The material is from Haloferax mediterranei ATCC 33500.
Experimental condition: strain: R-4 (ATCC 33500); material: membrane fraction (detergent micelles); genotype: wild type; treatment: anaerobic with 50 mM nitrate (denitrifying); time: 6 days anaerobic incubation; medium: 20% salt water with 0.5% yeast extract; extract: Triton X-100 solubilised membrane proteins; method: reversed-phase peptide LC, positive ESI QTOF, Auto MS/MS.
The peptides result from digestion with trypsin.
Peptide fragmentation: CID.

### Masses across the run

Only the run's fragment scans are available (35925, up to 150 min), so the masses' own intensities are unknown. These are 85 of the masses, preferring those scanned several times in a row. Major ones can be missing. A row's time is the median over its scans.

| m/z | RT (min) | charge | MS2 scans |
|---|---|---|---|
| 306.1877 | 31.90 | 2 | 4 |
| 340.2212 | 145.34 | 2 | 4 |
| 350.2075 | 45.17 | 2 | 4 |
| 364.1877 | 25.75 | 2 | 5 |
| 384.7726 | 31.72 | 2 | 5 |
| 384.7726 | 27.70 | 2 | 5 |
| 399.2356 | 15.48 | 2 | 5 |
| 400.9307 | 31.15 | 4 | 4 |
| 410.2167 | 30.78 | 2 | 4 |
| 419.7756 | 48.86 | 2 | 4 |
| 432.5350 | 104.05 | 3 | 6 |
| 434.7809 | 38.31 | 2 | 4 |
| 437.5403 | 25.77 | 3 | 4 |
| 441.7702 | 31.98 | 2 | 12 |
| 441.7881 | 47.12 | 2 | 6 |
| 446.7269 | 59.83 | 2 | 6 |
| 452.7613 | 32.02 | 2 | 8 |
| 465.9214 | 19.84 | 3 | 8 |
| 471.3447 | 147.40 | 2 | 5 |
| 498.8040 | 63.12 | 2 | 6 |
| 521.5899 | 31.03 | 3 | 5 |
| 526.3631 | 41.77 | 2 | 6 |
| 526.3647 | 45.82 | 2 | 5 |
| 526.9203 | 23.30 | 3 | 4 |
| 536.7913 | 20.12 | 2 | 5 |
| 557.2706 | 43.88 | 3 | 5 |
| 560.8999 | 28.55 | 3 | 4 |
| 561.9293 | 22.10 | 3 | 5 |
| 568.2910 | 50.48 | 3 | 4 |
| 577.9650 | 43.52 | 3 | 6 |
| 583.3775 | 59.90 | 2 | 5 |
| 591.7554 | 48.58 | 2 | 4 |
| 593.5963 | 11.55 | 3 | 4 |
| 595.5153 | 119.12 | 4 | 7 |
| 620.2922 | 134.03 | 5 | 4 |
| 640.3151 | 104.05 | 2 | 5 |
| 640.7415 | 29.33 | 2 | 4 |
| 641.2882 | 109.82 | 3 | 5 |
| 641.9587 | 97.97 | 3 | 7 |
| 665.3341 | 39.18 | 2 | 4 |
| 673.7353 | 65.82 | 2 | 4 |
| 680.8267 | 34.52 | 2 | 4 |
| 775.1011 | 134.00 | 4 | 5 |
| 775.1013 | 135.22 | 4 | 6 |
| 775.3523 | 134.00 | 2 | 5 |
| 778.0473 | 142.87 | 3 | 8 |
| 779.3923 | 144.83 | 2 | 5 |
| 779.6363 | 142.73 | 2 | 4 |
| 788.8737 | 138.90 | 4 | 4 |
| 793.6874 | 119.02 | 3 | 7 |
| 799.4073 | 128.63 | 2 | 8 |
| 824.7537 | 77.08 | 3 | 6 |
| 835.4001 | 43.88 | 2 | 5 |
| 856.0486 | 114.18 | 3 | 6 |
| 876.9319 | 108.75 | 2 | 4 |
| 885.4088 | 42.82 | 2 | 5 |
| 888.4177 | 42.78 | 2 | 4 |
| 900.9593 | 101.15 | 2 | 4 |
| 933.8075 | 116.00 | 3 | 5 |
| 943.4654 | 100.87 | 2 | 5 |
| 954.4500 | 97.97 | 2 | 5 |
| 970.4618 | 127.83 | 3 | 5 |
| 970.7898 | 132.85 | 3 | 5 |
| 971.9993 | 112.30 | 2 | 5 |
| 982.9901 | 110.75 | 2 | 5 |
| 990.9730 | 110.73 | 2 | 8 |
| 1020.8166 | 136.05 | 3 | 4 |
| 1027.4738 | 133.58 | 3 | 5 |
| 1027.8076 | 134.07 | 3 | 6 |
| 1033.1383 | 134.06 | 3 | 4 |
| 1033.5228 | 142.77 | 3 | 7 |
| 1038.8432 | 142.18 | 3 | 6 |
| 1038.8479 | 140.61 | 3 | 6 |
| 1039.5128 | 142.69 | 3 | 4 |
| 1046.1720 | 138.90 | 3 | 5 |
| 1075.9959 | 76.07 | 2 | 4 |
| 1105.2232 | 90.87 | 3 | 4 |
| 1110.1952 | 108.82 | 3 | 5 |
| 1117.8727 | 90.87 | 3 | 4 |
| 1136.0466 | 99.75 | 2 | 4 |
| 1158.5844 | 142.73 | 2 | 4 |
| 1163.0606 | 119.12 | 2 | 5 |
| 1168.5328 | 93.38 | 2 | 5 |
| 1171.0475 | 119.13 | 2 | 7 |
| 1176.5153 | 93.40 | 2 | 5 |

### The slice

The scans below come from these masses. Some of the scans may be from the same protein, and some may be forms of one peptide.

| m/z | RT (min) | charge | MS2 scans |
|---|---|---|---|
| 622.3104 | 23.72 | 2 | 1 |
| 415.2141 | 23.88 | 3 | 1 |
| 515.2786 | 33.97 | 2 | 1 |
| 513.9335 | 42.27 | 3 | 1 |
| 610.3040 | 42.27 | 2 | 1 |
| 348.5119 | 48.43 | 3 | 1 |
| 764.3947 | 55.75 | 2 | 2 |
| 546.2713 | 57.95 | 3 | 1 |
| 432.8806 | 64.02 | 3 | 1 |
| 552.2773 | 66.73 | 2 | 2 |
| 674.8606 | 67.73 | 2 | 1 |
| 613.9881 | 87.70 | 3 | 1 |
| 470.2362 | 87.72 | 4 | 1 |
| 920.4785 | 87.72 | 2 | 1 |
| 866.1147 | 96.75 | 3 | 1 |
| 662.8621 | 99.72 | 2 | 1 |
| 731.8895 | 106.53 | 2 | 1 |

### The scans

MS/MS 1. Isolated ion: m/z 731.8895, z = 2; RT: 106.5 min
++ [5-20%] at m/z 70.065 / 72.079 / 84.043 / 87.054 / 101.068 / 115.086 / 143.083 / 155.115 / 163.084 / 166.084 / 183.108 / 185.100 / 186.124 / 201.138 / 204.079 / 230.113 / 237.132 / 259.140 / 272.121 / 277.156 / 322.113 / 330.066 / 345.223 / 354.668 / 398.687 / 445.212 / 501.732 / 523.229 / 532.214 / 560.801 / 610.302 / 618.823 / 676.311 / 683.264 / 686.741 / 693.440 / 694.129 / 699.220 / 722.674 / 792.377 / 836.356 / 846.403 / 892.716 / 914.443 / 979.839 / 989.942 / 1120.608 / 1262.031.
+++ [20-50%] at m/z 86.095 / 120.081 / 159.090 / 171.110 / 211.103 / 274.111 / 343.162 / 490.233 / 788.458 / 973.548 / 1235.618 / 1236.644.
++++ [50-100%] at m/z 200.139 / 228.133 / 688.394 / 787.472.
Assignments: {"72.08": "V immonium", "84.04": "E-H2O immonium", "86.10": "L/I immonium", "87.05": "a1", "120.08": "F immonium", "159.09": "W immonium", "171.11": "LG internal", "200.14": "a2", "211.10": "b2-NH3", "228.13": "b2", "343.16": "b3", "345.22": "y3", "490.23": "b4", "560.80": "y9++", "676.31": "b5", "688.39": "y6", "787.47": "y7", "973.55": "y8", "1120.61": "y9", "1235.62": "y10"}
Ranked matches:
1) NLDFWVETLGLR | high

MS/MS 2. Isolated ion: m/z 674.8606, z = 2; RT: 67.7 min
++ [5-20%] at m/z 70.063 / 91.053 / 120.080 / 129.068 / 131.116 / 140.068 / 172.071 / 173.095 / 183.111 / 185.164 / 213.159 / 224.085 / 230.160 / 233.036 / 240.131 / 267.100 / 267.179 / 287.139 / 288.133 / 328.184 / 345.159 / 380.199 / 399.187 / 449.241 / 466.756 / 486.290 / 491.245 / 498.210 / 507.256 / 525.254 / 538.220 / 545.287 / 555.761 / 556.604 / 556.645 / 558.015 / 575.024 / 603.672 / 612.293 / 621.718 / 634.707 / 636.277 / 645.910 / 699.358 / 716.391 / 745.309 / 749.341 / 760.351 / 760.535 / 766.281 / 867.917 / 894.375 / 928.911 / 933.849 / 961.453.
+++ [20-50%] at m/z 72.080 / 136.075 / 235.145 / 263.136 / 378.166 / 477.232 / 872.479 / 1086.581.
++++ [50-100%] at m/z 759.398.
Assignments: {"70.06": "P immonium", "72.08": "V immonium", "136.08": "Y immonium", "235.15": "a2", "263.14": "b2", "328.18": "DVL internal", "378.17": "b3", "380.20": "y7++", "449.24": "a4", "477.23": "b4", "759.40": "y7", "872.48": "y8", "1086.58": "y10"}
Ranked matches:
1) YVDVLPTIEGSR | fairly high

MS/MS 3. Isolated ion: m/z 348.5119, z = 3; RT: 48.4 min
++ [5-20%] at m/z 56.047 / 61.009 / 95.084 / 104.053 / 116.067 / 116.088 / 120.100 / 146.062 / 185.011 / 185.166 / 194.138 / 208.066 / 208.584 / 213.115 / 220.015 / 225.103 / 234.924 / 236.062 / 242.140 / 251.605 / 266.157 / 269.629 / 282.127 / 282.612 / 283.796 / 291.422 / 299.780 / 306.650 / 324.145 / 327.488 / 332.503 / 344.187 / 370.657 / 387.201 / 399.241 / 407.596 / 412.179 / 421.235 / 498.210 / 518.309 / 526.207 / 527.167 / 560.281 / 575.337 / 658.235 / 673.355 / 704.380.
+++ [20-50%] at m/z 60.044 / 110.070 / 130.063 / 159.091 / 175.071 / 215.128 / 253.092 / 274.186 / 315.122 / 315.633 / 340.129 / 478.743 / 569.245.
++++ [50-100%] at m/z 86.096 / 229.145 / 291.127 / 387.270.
Assignments: {"60.04": "a1", "86.10": "L/I immonium", "104.05": "M immonium", "110.07": "H immonium", "159.09": "W immonium", "175.07": "a2", "194.14": "y3++", "274.19": "y2", "340.13": "b3", "344.19": "y5-NH3++", "387.27": "y3", "421.24": "y6++", "478.74": "y7++", "498.21": "a4", "518.31": "y4", "526.21": "b4", "704.38": "y5"}
Ranked matches:
1) SDHWMLVR | fairly high

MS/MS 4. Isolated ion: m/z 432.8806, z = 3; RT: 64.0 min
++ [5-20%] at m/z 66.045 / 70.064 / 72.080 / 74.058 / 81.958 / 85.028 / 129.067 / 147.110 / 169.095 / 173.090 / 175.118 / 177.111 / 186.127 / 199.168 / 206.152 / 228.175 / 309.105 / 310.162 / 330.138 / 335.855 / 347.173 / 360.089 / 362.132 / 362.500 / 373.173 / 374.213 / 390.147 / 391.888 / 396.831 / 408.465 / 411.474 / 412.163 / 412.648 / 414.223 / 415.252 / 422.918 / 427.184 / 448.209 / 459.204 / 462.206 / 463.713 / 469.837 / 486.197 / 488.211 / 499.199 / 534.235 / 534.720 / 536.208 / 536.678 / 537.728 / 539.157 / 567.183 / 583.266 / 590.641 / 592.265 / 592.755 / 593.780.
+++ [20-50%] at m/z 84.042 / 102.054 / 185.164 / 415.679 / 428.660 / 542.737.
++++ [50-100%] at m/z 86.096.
Assignments: {"70.06": "P immonium", "72.08": "V immonium", "86.10": "L/I immonium", "102.05": "E immonium", "175.12": "y1", "185.16": "a2", "374.21": "y3", "428.66": "y7-H2O++", "486.20": "y8++", "542.74": "y9++", "583.27": "y10-H2O++"}
Ranked matches:
1) LVLPGEFEAQR + a calcium ion in place of two protons (+37.947 Da) (site open) | fairly high

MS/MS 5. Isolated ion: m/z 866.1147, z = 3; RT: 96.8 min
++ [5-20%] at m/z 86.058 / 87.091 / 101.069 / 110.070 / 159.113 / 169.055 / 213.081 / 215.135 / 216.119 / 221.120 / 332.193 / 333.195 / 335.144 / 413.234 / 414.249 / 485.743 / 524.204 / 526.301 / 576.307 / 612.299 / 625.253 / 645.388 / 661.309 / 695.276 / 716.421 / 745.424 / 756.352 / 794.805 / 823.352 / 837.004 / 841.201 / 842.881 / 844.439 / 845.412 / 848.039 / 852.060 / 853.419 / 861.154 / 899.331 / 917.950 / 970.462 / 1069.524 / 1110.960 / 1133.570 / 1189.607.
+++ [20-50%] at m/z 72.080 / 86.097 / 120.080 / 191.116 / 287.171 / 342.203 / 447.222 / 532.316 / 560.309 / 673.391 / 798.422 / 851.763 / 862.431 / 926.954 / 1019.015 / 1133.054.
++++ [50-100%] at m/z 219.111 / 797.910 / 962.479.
Assignments: {"72.08": "V immonium", "86.10": "L/I immonium", "110.07": "H immonium", "120.08": "F immonium", "191.12": "a2", "219.11": "b2", "332.19": "b3", "342.20": "LDL internal", "414.25": "y4-H2O", "447.22": "b4", "485.74": "y9++", "560.31": "b5", "673.39": "b6", "797.91": "y15++", "853.42": "y16-H2O++", "862.43": "y16++", "917.95": "y17-H2O++", "926.95": "y17++", "962.48": "y18++", "970.46": "y9", "1019.02": "y19++", "1069.52": "y10", "1133.05": "y21++", "1189.61": "y22++"}
Ranked matches:
1) AFLDLLAEEPDTLVVTNHGESVAR | fairly high

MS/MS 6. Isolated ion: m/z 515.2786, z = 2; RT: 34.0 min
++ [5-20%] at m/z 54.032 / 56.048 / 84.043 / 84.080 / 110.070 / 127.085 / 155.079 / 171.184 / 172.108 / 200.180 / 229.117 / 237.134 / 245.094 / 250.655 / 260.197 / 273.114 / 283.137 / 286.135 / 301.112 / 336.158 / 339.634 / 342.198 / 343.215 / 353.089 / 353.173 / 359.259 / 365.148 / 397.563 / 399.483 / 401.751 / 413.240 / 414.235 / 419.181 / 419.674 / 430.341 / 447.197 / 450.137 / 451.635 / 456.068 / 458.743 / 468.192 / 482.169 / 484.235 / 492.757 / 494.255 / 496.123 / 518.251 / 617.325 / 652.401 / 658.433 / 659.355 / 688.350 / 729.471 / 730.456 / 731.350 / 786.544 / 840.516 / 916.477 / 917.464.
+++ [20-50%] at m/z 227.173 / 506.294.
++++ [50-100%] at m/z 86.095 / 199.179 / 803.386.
Assignments: {"84.04": "E-H2O immonium", "84.08": "K-NH3 immonium", "86.10": "L/I immonium", "199.18": "a2", "227.17": "b2", "229.12": "LD internal", "301.11": "ENG internal", "342.20": "b3", "413.24": "b4", "458.74": "y9++", "518.25": "y5", "617.33": "y6", "688.35": "y7", "803.39": "y8", "916.48": "y9"}
Ranked matches:
1) LLDAVENGAK | fairly high

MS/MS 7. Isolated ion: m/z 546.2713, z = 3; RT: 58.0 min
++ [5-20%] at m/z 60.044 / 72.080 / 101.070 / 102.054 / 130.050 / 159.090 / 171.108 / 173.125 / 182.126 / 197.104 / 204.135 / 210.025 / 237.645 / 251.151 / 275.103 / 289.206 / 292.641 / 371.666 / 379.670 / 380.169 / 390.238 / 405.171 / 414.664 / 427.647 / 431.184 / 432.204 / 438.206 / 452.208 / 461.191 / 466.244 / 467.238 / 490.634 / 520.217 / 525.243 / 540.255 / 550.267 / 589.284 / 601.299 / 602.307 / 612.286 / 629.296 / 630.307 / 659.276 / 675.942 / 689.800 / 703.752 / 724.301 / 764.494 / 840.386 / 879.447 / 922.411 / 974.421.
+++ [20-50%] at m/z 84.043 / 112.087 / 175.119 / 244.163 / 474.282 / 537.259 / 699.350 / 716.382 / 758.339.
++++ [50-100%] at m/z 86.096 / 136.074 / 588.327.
Assignments: {"60.04": "S immonium", "84.04": "E-H2O immonium", "86.10": "L/I immonium", "101.07": "Q immonium", "102.05": "E immonium", "112.09": "R-NH3 immonium", "136.07": "Y immonium", "159.09": "W immonium", "175.12": "y1", "237.65": "y3++", "251.15": "b2", "379.67": "b6++", "452.21": "b7-H2O++", "466.24": "b4", "474.28": "y3", "525.24": "b8++", "540.26": "prec-H2O+++", "588.33": "y4", "612.29": "b5-NH3", "629.30": "b5", "699.35": "y5-NH3", "716.38": "y5", "758.34": "b6", "879.45": "y6"}
Ranked matches:
1) IHSQYEYQNWLR | high

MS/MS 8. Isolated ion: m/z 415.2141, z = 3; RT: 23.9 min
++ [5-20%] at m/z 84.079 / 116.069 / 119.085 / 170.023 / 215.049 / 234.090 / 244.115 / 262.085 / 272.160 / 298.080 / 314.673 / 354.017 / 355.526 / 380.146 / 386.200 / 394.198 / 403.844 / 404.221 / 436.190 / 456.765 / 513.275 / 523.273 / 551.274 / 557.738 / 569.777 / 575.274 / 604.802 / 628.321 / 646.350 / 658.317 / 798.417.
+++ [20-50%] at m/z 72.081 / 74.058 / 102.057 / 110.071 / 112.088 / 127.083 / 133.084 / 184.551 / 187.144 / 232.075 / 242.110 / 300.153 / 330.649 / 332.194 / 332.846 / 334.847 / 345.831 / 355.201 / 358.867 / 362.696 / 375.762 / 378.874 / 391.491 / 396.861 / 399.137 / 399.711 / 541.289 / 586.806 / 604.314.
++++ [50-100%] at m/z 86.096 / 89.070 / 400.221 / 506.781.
Assignments: {"86.10": "L/I immonium", "110.07": "H immonium", "112.09": "R-NH3 immonium", "232.08": "b2", "272.16": "TLG internal", "362.70": "y6-NH3++", "399.71": "y7++", "404.22": "y3", "506.78": "y9++", "523.27": "y4-H2O", "541.29": "y4", "586.81": "y10++", "628.32": "y5", "798.42": "y7"}
Ranked matches:
1) AC(cam)TLGLSHTQR | high

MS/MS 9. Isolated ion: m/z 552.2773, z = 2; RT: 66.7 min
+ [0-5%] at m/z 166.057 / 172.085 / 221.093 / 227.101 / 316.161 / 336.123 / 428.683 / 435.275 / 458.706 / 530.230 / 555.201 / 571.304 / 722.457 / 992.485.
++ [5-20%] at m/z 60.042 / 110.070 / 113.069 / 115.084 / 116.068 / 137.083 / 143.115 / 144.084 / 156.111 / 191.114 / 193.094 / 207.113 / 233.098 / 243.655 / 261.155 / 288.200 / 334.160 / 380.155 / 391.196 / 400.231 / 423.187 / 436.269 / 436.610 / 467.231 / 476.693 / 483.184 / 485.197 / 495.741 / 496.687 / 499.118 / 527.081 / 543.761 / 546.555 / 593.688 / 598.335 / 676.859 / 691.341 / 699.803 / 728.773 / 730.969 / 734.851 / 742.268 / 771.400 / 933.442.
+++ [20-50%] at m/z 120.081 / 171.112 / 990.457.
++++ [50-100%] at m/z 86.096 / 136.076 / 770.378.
Assignments: {"86.10": "L/I immonium", "120.08": "F immonium", "136.08": "Y immonium", "143.12": "a2", "171.11": "b2", "221.09": "GY internal", "288.20": "y2", "316.16": "b3-H2O", "391.20": "b4", "435.28": "y3", "458.71": "y7-NH3++", "467.23": "y7++", "483.18": "GDYF internal", "495.74": "y8++", "543.76": "prec-NH3++", "598.34": "y4", "770.38": "y6", "933.44": "y7", "990.46": "y8"}
Ranked matches:
1) LGYGDYFIR | high

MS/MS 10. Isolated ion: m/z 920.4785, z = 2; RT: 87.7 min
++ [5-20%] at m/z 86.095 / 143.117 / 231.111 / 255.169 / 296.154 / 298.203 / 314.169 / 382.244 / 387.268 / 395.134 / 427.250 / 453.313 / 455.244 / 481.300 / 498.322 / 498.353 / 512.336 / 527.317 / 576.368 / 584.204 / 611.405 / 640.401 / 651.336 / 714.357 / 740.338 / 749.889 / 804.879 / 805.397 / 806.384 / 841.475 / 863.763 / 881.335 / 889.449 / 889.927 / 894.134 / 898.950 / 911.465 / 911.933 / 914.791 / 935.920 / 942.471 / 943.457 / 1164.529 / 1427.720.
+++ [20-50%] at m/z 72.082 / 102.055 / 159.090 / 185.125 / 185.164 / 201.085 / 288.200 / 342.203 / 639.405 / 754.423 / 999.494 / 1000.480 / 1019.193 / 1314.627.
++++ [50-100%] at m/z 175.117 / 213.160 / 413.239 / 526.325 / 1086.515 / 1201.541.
Assignments: {"72.08": "V immonium", "86.10": "L/I immonium", "102.06": "E immonium", "175.12": "y1", "185.16": "a2", "201.09": "EA internal", "213.16": "b2", "288.20": "y2", "314.17": "EAL internal", "342.20": "b3", "387.27": "y3", "413.24": "b4", "526.33": "b5", "639.41": "b6", "714.36": "y12++", "749.89": "y13++", "754.42": "b7", "805.40": "y14-H2O++", "841.48": "b8", "911.47": "prec-H2O++", "942.47": "y7", "999.49": "y8", "1086.52": "y9", "1201.54": "y10", "1314.63": "y11", "1427.72": "y12"}
Ranked matches:
1) LVEALLDSGNYDYVLR | high

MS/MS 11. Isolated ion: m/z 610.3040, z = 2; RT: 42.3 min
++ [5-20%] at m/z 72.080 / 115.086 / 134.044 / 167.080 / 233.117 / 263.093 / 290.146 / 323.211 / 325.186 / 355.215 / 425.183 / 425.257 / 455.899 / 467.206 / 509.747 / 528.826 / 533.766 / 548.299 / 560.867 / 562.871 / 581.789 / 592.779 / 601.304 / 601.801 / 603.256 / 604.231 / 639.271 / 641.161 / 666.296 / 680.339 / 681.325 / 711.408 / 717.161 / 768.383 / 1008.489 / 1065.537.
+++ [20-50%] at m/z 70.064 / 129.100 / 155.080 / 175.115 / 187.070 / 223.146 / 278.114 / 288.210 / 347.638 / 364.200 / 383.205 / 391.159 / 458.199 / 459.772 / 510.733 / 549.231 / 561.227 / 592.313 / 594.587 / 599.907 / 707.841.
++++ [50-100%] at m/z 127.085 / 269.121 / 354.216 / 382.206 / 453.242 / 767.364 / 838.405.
Assignments: {"70.06": "P immonium", "127.09": "a2", "155.08": "b2", "175.12": "y1", "269.12": "b4", "278.11": "GYG internal", "290.15": "y2", "325.19": "PGGI internal", "364.20": "b5-H2O", "382.21": "b5", "453.24": "b6", "581.79": "y12++", "601.30": "prec-H2O++", "601.80": "prec-NH3++", "680.34": "y6", "767.36": "y7", "838.41": "y8", "1008.49": "y10", "1065.54": "y11"}
Ranked matches:
1) GPGGIASGYGIDR | fairly high

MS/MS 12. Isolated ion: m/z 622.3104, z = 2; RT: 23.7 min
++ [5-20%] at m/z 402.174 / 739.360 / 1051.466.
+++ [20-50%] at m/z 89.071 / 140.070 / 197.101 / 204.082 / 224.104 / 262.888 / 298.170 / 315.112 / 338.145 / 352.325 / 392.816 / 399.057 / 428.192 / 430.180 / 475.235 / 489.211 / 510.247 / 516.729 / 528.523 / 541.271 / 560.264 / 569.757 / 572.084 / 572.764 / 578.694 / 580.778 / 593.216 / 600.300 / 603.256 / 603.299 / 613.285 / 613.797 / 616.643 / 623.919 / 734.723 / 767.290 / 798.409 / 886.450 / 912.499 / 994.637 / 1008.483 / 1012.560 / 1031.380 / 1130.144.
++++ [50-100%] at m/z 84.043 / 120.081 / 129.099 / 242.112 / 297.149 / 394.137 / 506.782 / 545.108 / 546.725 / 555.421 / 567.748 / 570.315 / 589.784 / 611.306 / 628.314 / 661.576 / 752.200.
The same neutral mass as scan 8, in a different charge state and at about the same time. The peaks in common include scan 8's y5, y7 and y9++.
Assignments: {"84.04": "Q-NH3 immonium", "204.08": "a2", "315.11": "b3-H2O", "428.19": "b4-H2O", "506.78": "y9++", "613.80": "prec-NH3++", "628.31": "y5", "798.41": "y7", "1012.56": "y9"}
Ranked matches:
1) AC(cam)TLGLSHTQR | medium

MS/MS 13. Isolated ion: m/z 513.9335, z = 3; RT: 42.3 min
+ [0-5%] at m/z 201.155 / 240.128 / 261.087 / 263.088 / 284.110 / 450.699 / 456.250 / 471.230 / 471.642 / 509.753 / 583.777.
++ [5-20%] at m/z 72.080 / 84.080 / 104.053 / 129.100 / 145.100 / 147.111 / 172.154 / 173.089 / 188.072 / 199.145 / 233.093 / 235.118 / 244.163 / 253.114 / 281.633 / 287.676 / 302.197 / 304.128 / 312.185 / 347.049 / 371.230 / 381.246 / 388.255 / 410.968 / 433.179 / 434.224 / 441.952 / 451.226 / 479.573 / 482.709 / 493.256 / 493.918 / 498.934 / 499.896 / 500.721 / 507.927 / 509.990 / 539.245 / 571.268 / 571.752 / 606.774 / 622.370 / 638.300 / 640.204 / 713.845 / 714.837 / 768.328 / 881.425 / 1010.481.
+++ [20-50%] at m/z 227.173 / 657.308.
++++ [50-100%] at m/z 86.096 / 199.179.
Assignments: {"84.08": "K-NH3 immonium", "86.10": "L/I immonium", "104.05": "M immonium", "129.10": "y1-H2O", "147.11": "y1", "173.09": "TA internal", "199.18": "a2", "227.17": "b2", "233.09": "ME-CO internal", "235.12": "PH internal", "261.09": "ME internal", "304.13": "TAM internal", "371.23": "y3-NH3", "381.25": "b4-H2O", "388.26": "y3", "507.93": "prec-H2O+++", "571.27": "y10++", "606.77": "y11++", "622.37": "y5", "657.31": "y12++", "713.85": "y13++", "881.43": "y8", "1010.48": "y9"}
Ranked matches:
1) ILTAMESGDPHQLK | high

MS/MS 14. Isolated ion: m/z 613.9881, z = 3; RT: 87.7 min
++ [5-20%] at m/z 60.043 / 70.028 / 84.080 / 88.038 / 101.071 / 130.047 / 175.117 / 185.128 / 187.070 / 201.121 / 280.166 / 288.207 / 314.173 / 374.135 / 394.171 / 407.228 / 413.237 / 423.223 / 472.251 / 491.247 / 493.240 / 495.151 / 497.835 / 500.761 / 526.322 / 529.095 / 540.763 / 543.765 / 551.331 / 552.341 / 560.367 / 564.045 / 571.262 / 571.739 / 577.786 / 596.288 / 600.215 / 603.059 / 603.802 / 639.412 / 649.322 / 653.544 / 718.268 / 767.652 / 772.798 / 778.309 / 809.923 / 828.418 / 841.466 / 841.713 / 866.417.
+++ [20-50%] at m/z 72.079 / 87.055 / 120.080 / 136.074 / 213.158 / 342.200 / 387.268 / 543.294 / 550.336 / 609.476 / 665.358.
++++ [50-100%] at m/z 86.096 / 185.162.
Same neutral mass as scan 10, in a different charge state and at about the same time. The peaks in common include that scan's b3, b4, b5, b6, b8, y1, y2 and y3.
Assignments: {"72.08": "V immonium", "86.10": "L/I immonium", "87.06": "N immonium", "88.04": "D immonium", "136.07": "Y immonium", "175.12": "y1", "185.13": "AL internal", "185.16": "a2", "213.16": "b2", "288.21": "y2", "342.20": "b3", "387.27": "y3", "413.24": "b4", "491.25": "y8-H2O++", "526.32": "b5", "543.77": "y9++", "550.34": "y4", "639.41": "b6", "665.36": "y5", "828.42": "y6", "841.47": "b8"}
Ranked matches:
1) LVEALLDSGNYDYVLR | high

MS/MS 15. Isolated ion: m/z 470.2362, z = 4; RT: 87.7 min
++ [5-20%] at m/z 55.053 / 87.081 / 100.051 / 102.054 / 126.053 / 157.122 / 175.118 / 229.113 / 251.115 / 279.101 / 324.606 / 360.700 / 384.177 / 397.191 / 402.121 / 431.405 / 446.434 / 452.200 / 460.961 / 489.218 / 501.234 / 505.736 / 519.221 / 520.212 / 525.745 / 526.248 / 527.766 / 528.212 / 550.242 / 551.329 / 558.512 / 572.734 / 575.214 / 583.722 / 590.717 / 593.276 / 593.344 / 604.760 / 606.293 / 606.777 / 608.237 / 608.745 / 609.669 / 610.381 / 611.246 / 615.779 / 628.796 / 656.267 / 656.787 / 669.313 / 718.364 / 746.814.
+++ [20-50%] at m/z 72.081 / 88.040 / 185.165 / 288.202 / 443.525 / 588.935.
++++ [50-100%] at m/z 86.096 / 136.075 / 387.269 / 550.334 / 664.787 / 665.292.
Assignments: {"72.08": "V immonium", "86.10": "L/I immonium", "88.04": "D immonium", "102.05": "E immonium", "136.08": "Y immonium", "175.12": "y1", "185.17": "a2", "288.20": "y2", "387.27": "y3", "519.22": "y8++", "550.33": "y4", "611.25": "y10-H2O++"}
Ranked matches:
1) LVEALLDSGNYDYVLR with a potassium ion in place of a proton (+37.956 Da); the site is not settled | low

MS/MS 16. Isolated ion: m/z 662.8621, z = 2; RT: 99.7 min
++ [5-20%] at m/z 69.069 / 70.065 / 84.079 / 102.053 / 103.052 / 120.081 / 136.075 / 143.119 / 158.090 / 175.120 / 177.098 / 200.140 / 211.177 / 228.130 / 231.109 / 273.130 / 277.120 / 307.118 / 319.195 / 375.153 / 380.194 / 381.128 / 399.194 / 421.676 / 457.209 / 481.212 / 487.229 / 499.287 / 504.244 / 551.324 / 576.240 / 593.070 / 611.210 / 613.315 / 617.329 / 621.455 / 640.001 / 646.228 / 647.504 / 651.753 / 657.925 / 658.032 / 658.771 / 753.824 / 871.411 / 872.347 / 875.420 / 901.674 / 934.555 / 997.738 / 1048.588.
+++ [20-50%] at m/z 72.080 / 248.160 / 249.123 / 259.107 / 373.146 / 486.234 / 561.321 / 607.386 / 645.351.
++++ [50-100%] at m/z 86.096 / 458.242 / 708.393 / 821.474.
Assignments: {"86.10": "L/I immonium", "102.05": "a1", "120.08": "F immonium", "248.16": "y2", "249.12": "a2", "259.11": "b2-H2O", "277.12": "b2", "319.20": "y3", "373.15": "b4-H2O", "486.23": "b5-H2O", "504.24": "b5", "561.32": "y5", "617.33": "b6", "708.39": "y6", "821.47": "y7", "875.42": "b8-H2O", "934.56": "y8", "1048.59": "y10"}
Ranked matches:
1) EFGGILFELATK | high

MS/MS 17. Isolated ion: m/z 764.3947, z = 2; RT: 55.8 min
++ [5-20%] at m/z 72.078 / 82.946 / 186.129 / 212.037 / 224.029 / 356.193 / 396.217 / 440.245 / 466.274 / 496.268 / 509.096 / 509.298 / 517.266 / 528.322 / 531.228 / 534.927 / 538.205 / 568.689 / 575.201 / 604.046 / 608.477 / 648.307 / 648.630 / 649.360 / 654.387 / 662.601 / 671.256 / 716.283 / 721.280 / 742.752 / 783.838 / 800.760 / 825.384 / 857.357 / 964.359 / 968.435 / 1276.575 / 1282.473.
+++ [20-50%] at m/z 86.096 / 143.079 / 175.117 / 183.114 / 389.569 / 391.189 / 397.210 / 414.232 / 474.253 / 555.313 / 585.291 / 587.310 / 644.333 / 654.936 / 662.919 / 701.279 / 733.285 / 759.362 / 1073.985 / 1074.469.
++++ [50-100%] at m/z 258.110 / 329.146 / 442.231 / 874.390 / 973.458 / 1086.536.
Assignments: {"72.08": "V immonium", "86.10": "L/I immonium", "175.12": "y1", "258.11": "b3", "329.15": "b4", "391.19": "y3", "414.23": "a5", "442.23": "b5", "555.31": "b6", "587.31": "y5", "644.33": "y6", "654.39": "b7", "759.36": "y7", "857.36": "y8-NH3", "874.39": "y8", "973.46": "y9", "1086.54": "y10"}
Ranked matches:
1) AADAILVDDGPVTDR | fairly high

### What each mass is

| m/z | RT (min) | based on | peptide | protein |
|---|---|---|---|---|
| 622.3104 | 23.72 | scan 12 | AC(cam)TLGLSHTQR (uncertain) | dmsA, if the peptide is right |
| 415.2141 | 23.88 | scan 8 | AC(cam)TLGLSHTQR | dmsA |
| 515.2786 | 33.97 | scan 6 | LLDAVENGAK | dmsA |
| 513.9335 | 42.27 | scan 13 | ILTAMESGDPHQLK | dmsA |
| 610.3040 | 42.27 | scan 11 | GPGGIASGYGIDR | dmsA |
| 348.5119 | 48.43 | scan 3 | SDHWMLVR | dmsA |
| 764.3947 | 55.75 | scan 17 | AADAILVDDGPVTDR | citG |
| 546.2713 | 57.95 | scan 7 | IHSQYEYQNWLR | dmsA |
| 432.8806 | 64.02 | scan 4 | LVLPGEFEAQR + a calcium ion in place of two protons (+37.947 Da) (site open) | dox |
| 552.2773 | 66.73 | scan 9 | LGYGDYFIR | dmsA |
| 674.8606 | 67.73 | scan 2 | YVDVLPTIEGSR | dox |
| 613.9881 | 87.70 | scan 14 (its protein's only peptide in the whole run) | LVEALLDSGNYDYVLR | Phosphoesterase (I3R1S0) (rests on one peptide) |
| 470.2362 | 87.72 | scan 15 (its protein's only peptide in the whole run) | LVEALLDSGNYDYVLR plus a potassium ion in place of a proton (+37.956 Da), site not determined (only a guess) | Phosphoesterase (I3R1S0), if the peptide is right (rests on one peptide) |
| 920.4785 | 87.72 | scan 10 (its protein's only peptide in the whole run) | LVEALLDSGNYDYVLR | Phosphoesterase (I3R1S0) (rests on one peptide) |
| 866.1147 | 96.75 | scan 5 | AFLDLLAEEPDTLVVTNHGESVAR | citG |
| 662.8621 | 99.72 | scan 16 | EFGGILFELATK | dox |
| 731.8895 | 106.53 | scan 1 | NLDFWVETLGLR | dox |

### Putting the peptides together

- Scans 1, 2, 4 and 16: 4 peptides of Diguanylate cyclase (dox, I3R7Z9). These scans cover residues 23-34, 209-220, 269-280 and 297-307 of its 329 residues.
- Scans 3, 6, 7, 8, 9, 11 and 13: 7 peptides of Dimethylsulfoxide reductase (dmsA, I3R6N8). These scans cover residues 99-109, 253-262, 417-429, 488-501, 585-592, 597-605 and 700-711 of its 831 residues. Scan 12 may belong here too.
- Scans 5 and 17: 2 peptides of Triphosphoribosyl-dephospho-CoA synthase (citG, I3R7F6). These scans cover residues 194-208 and 212-235 of its 285 residues.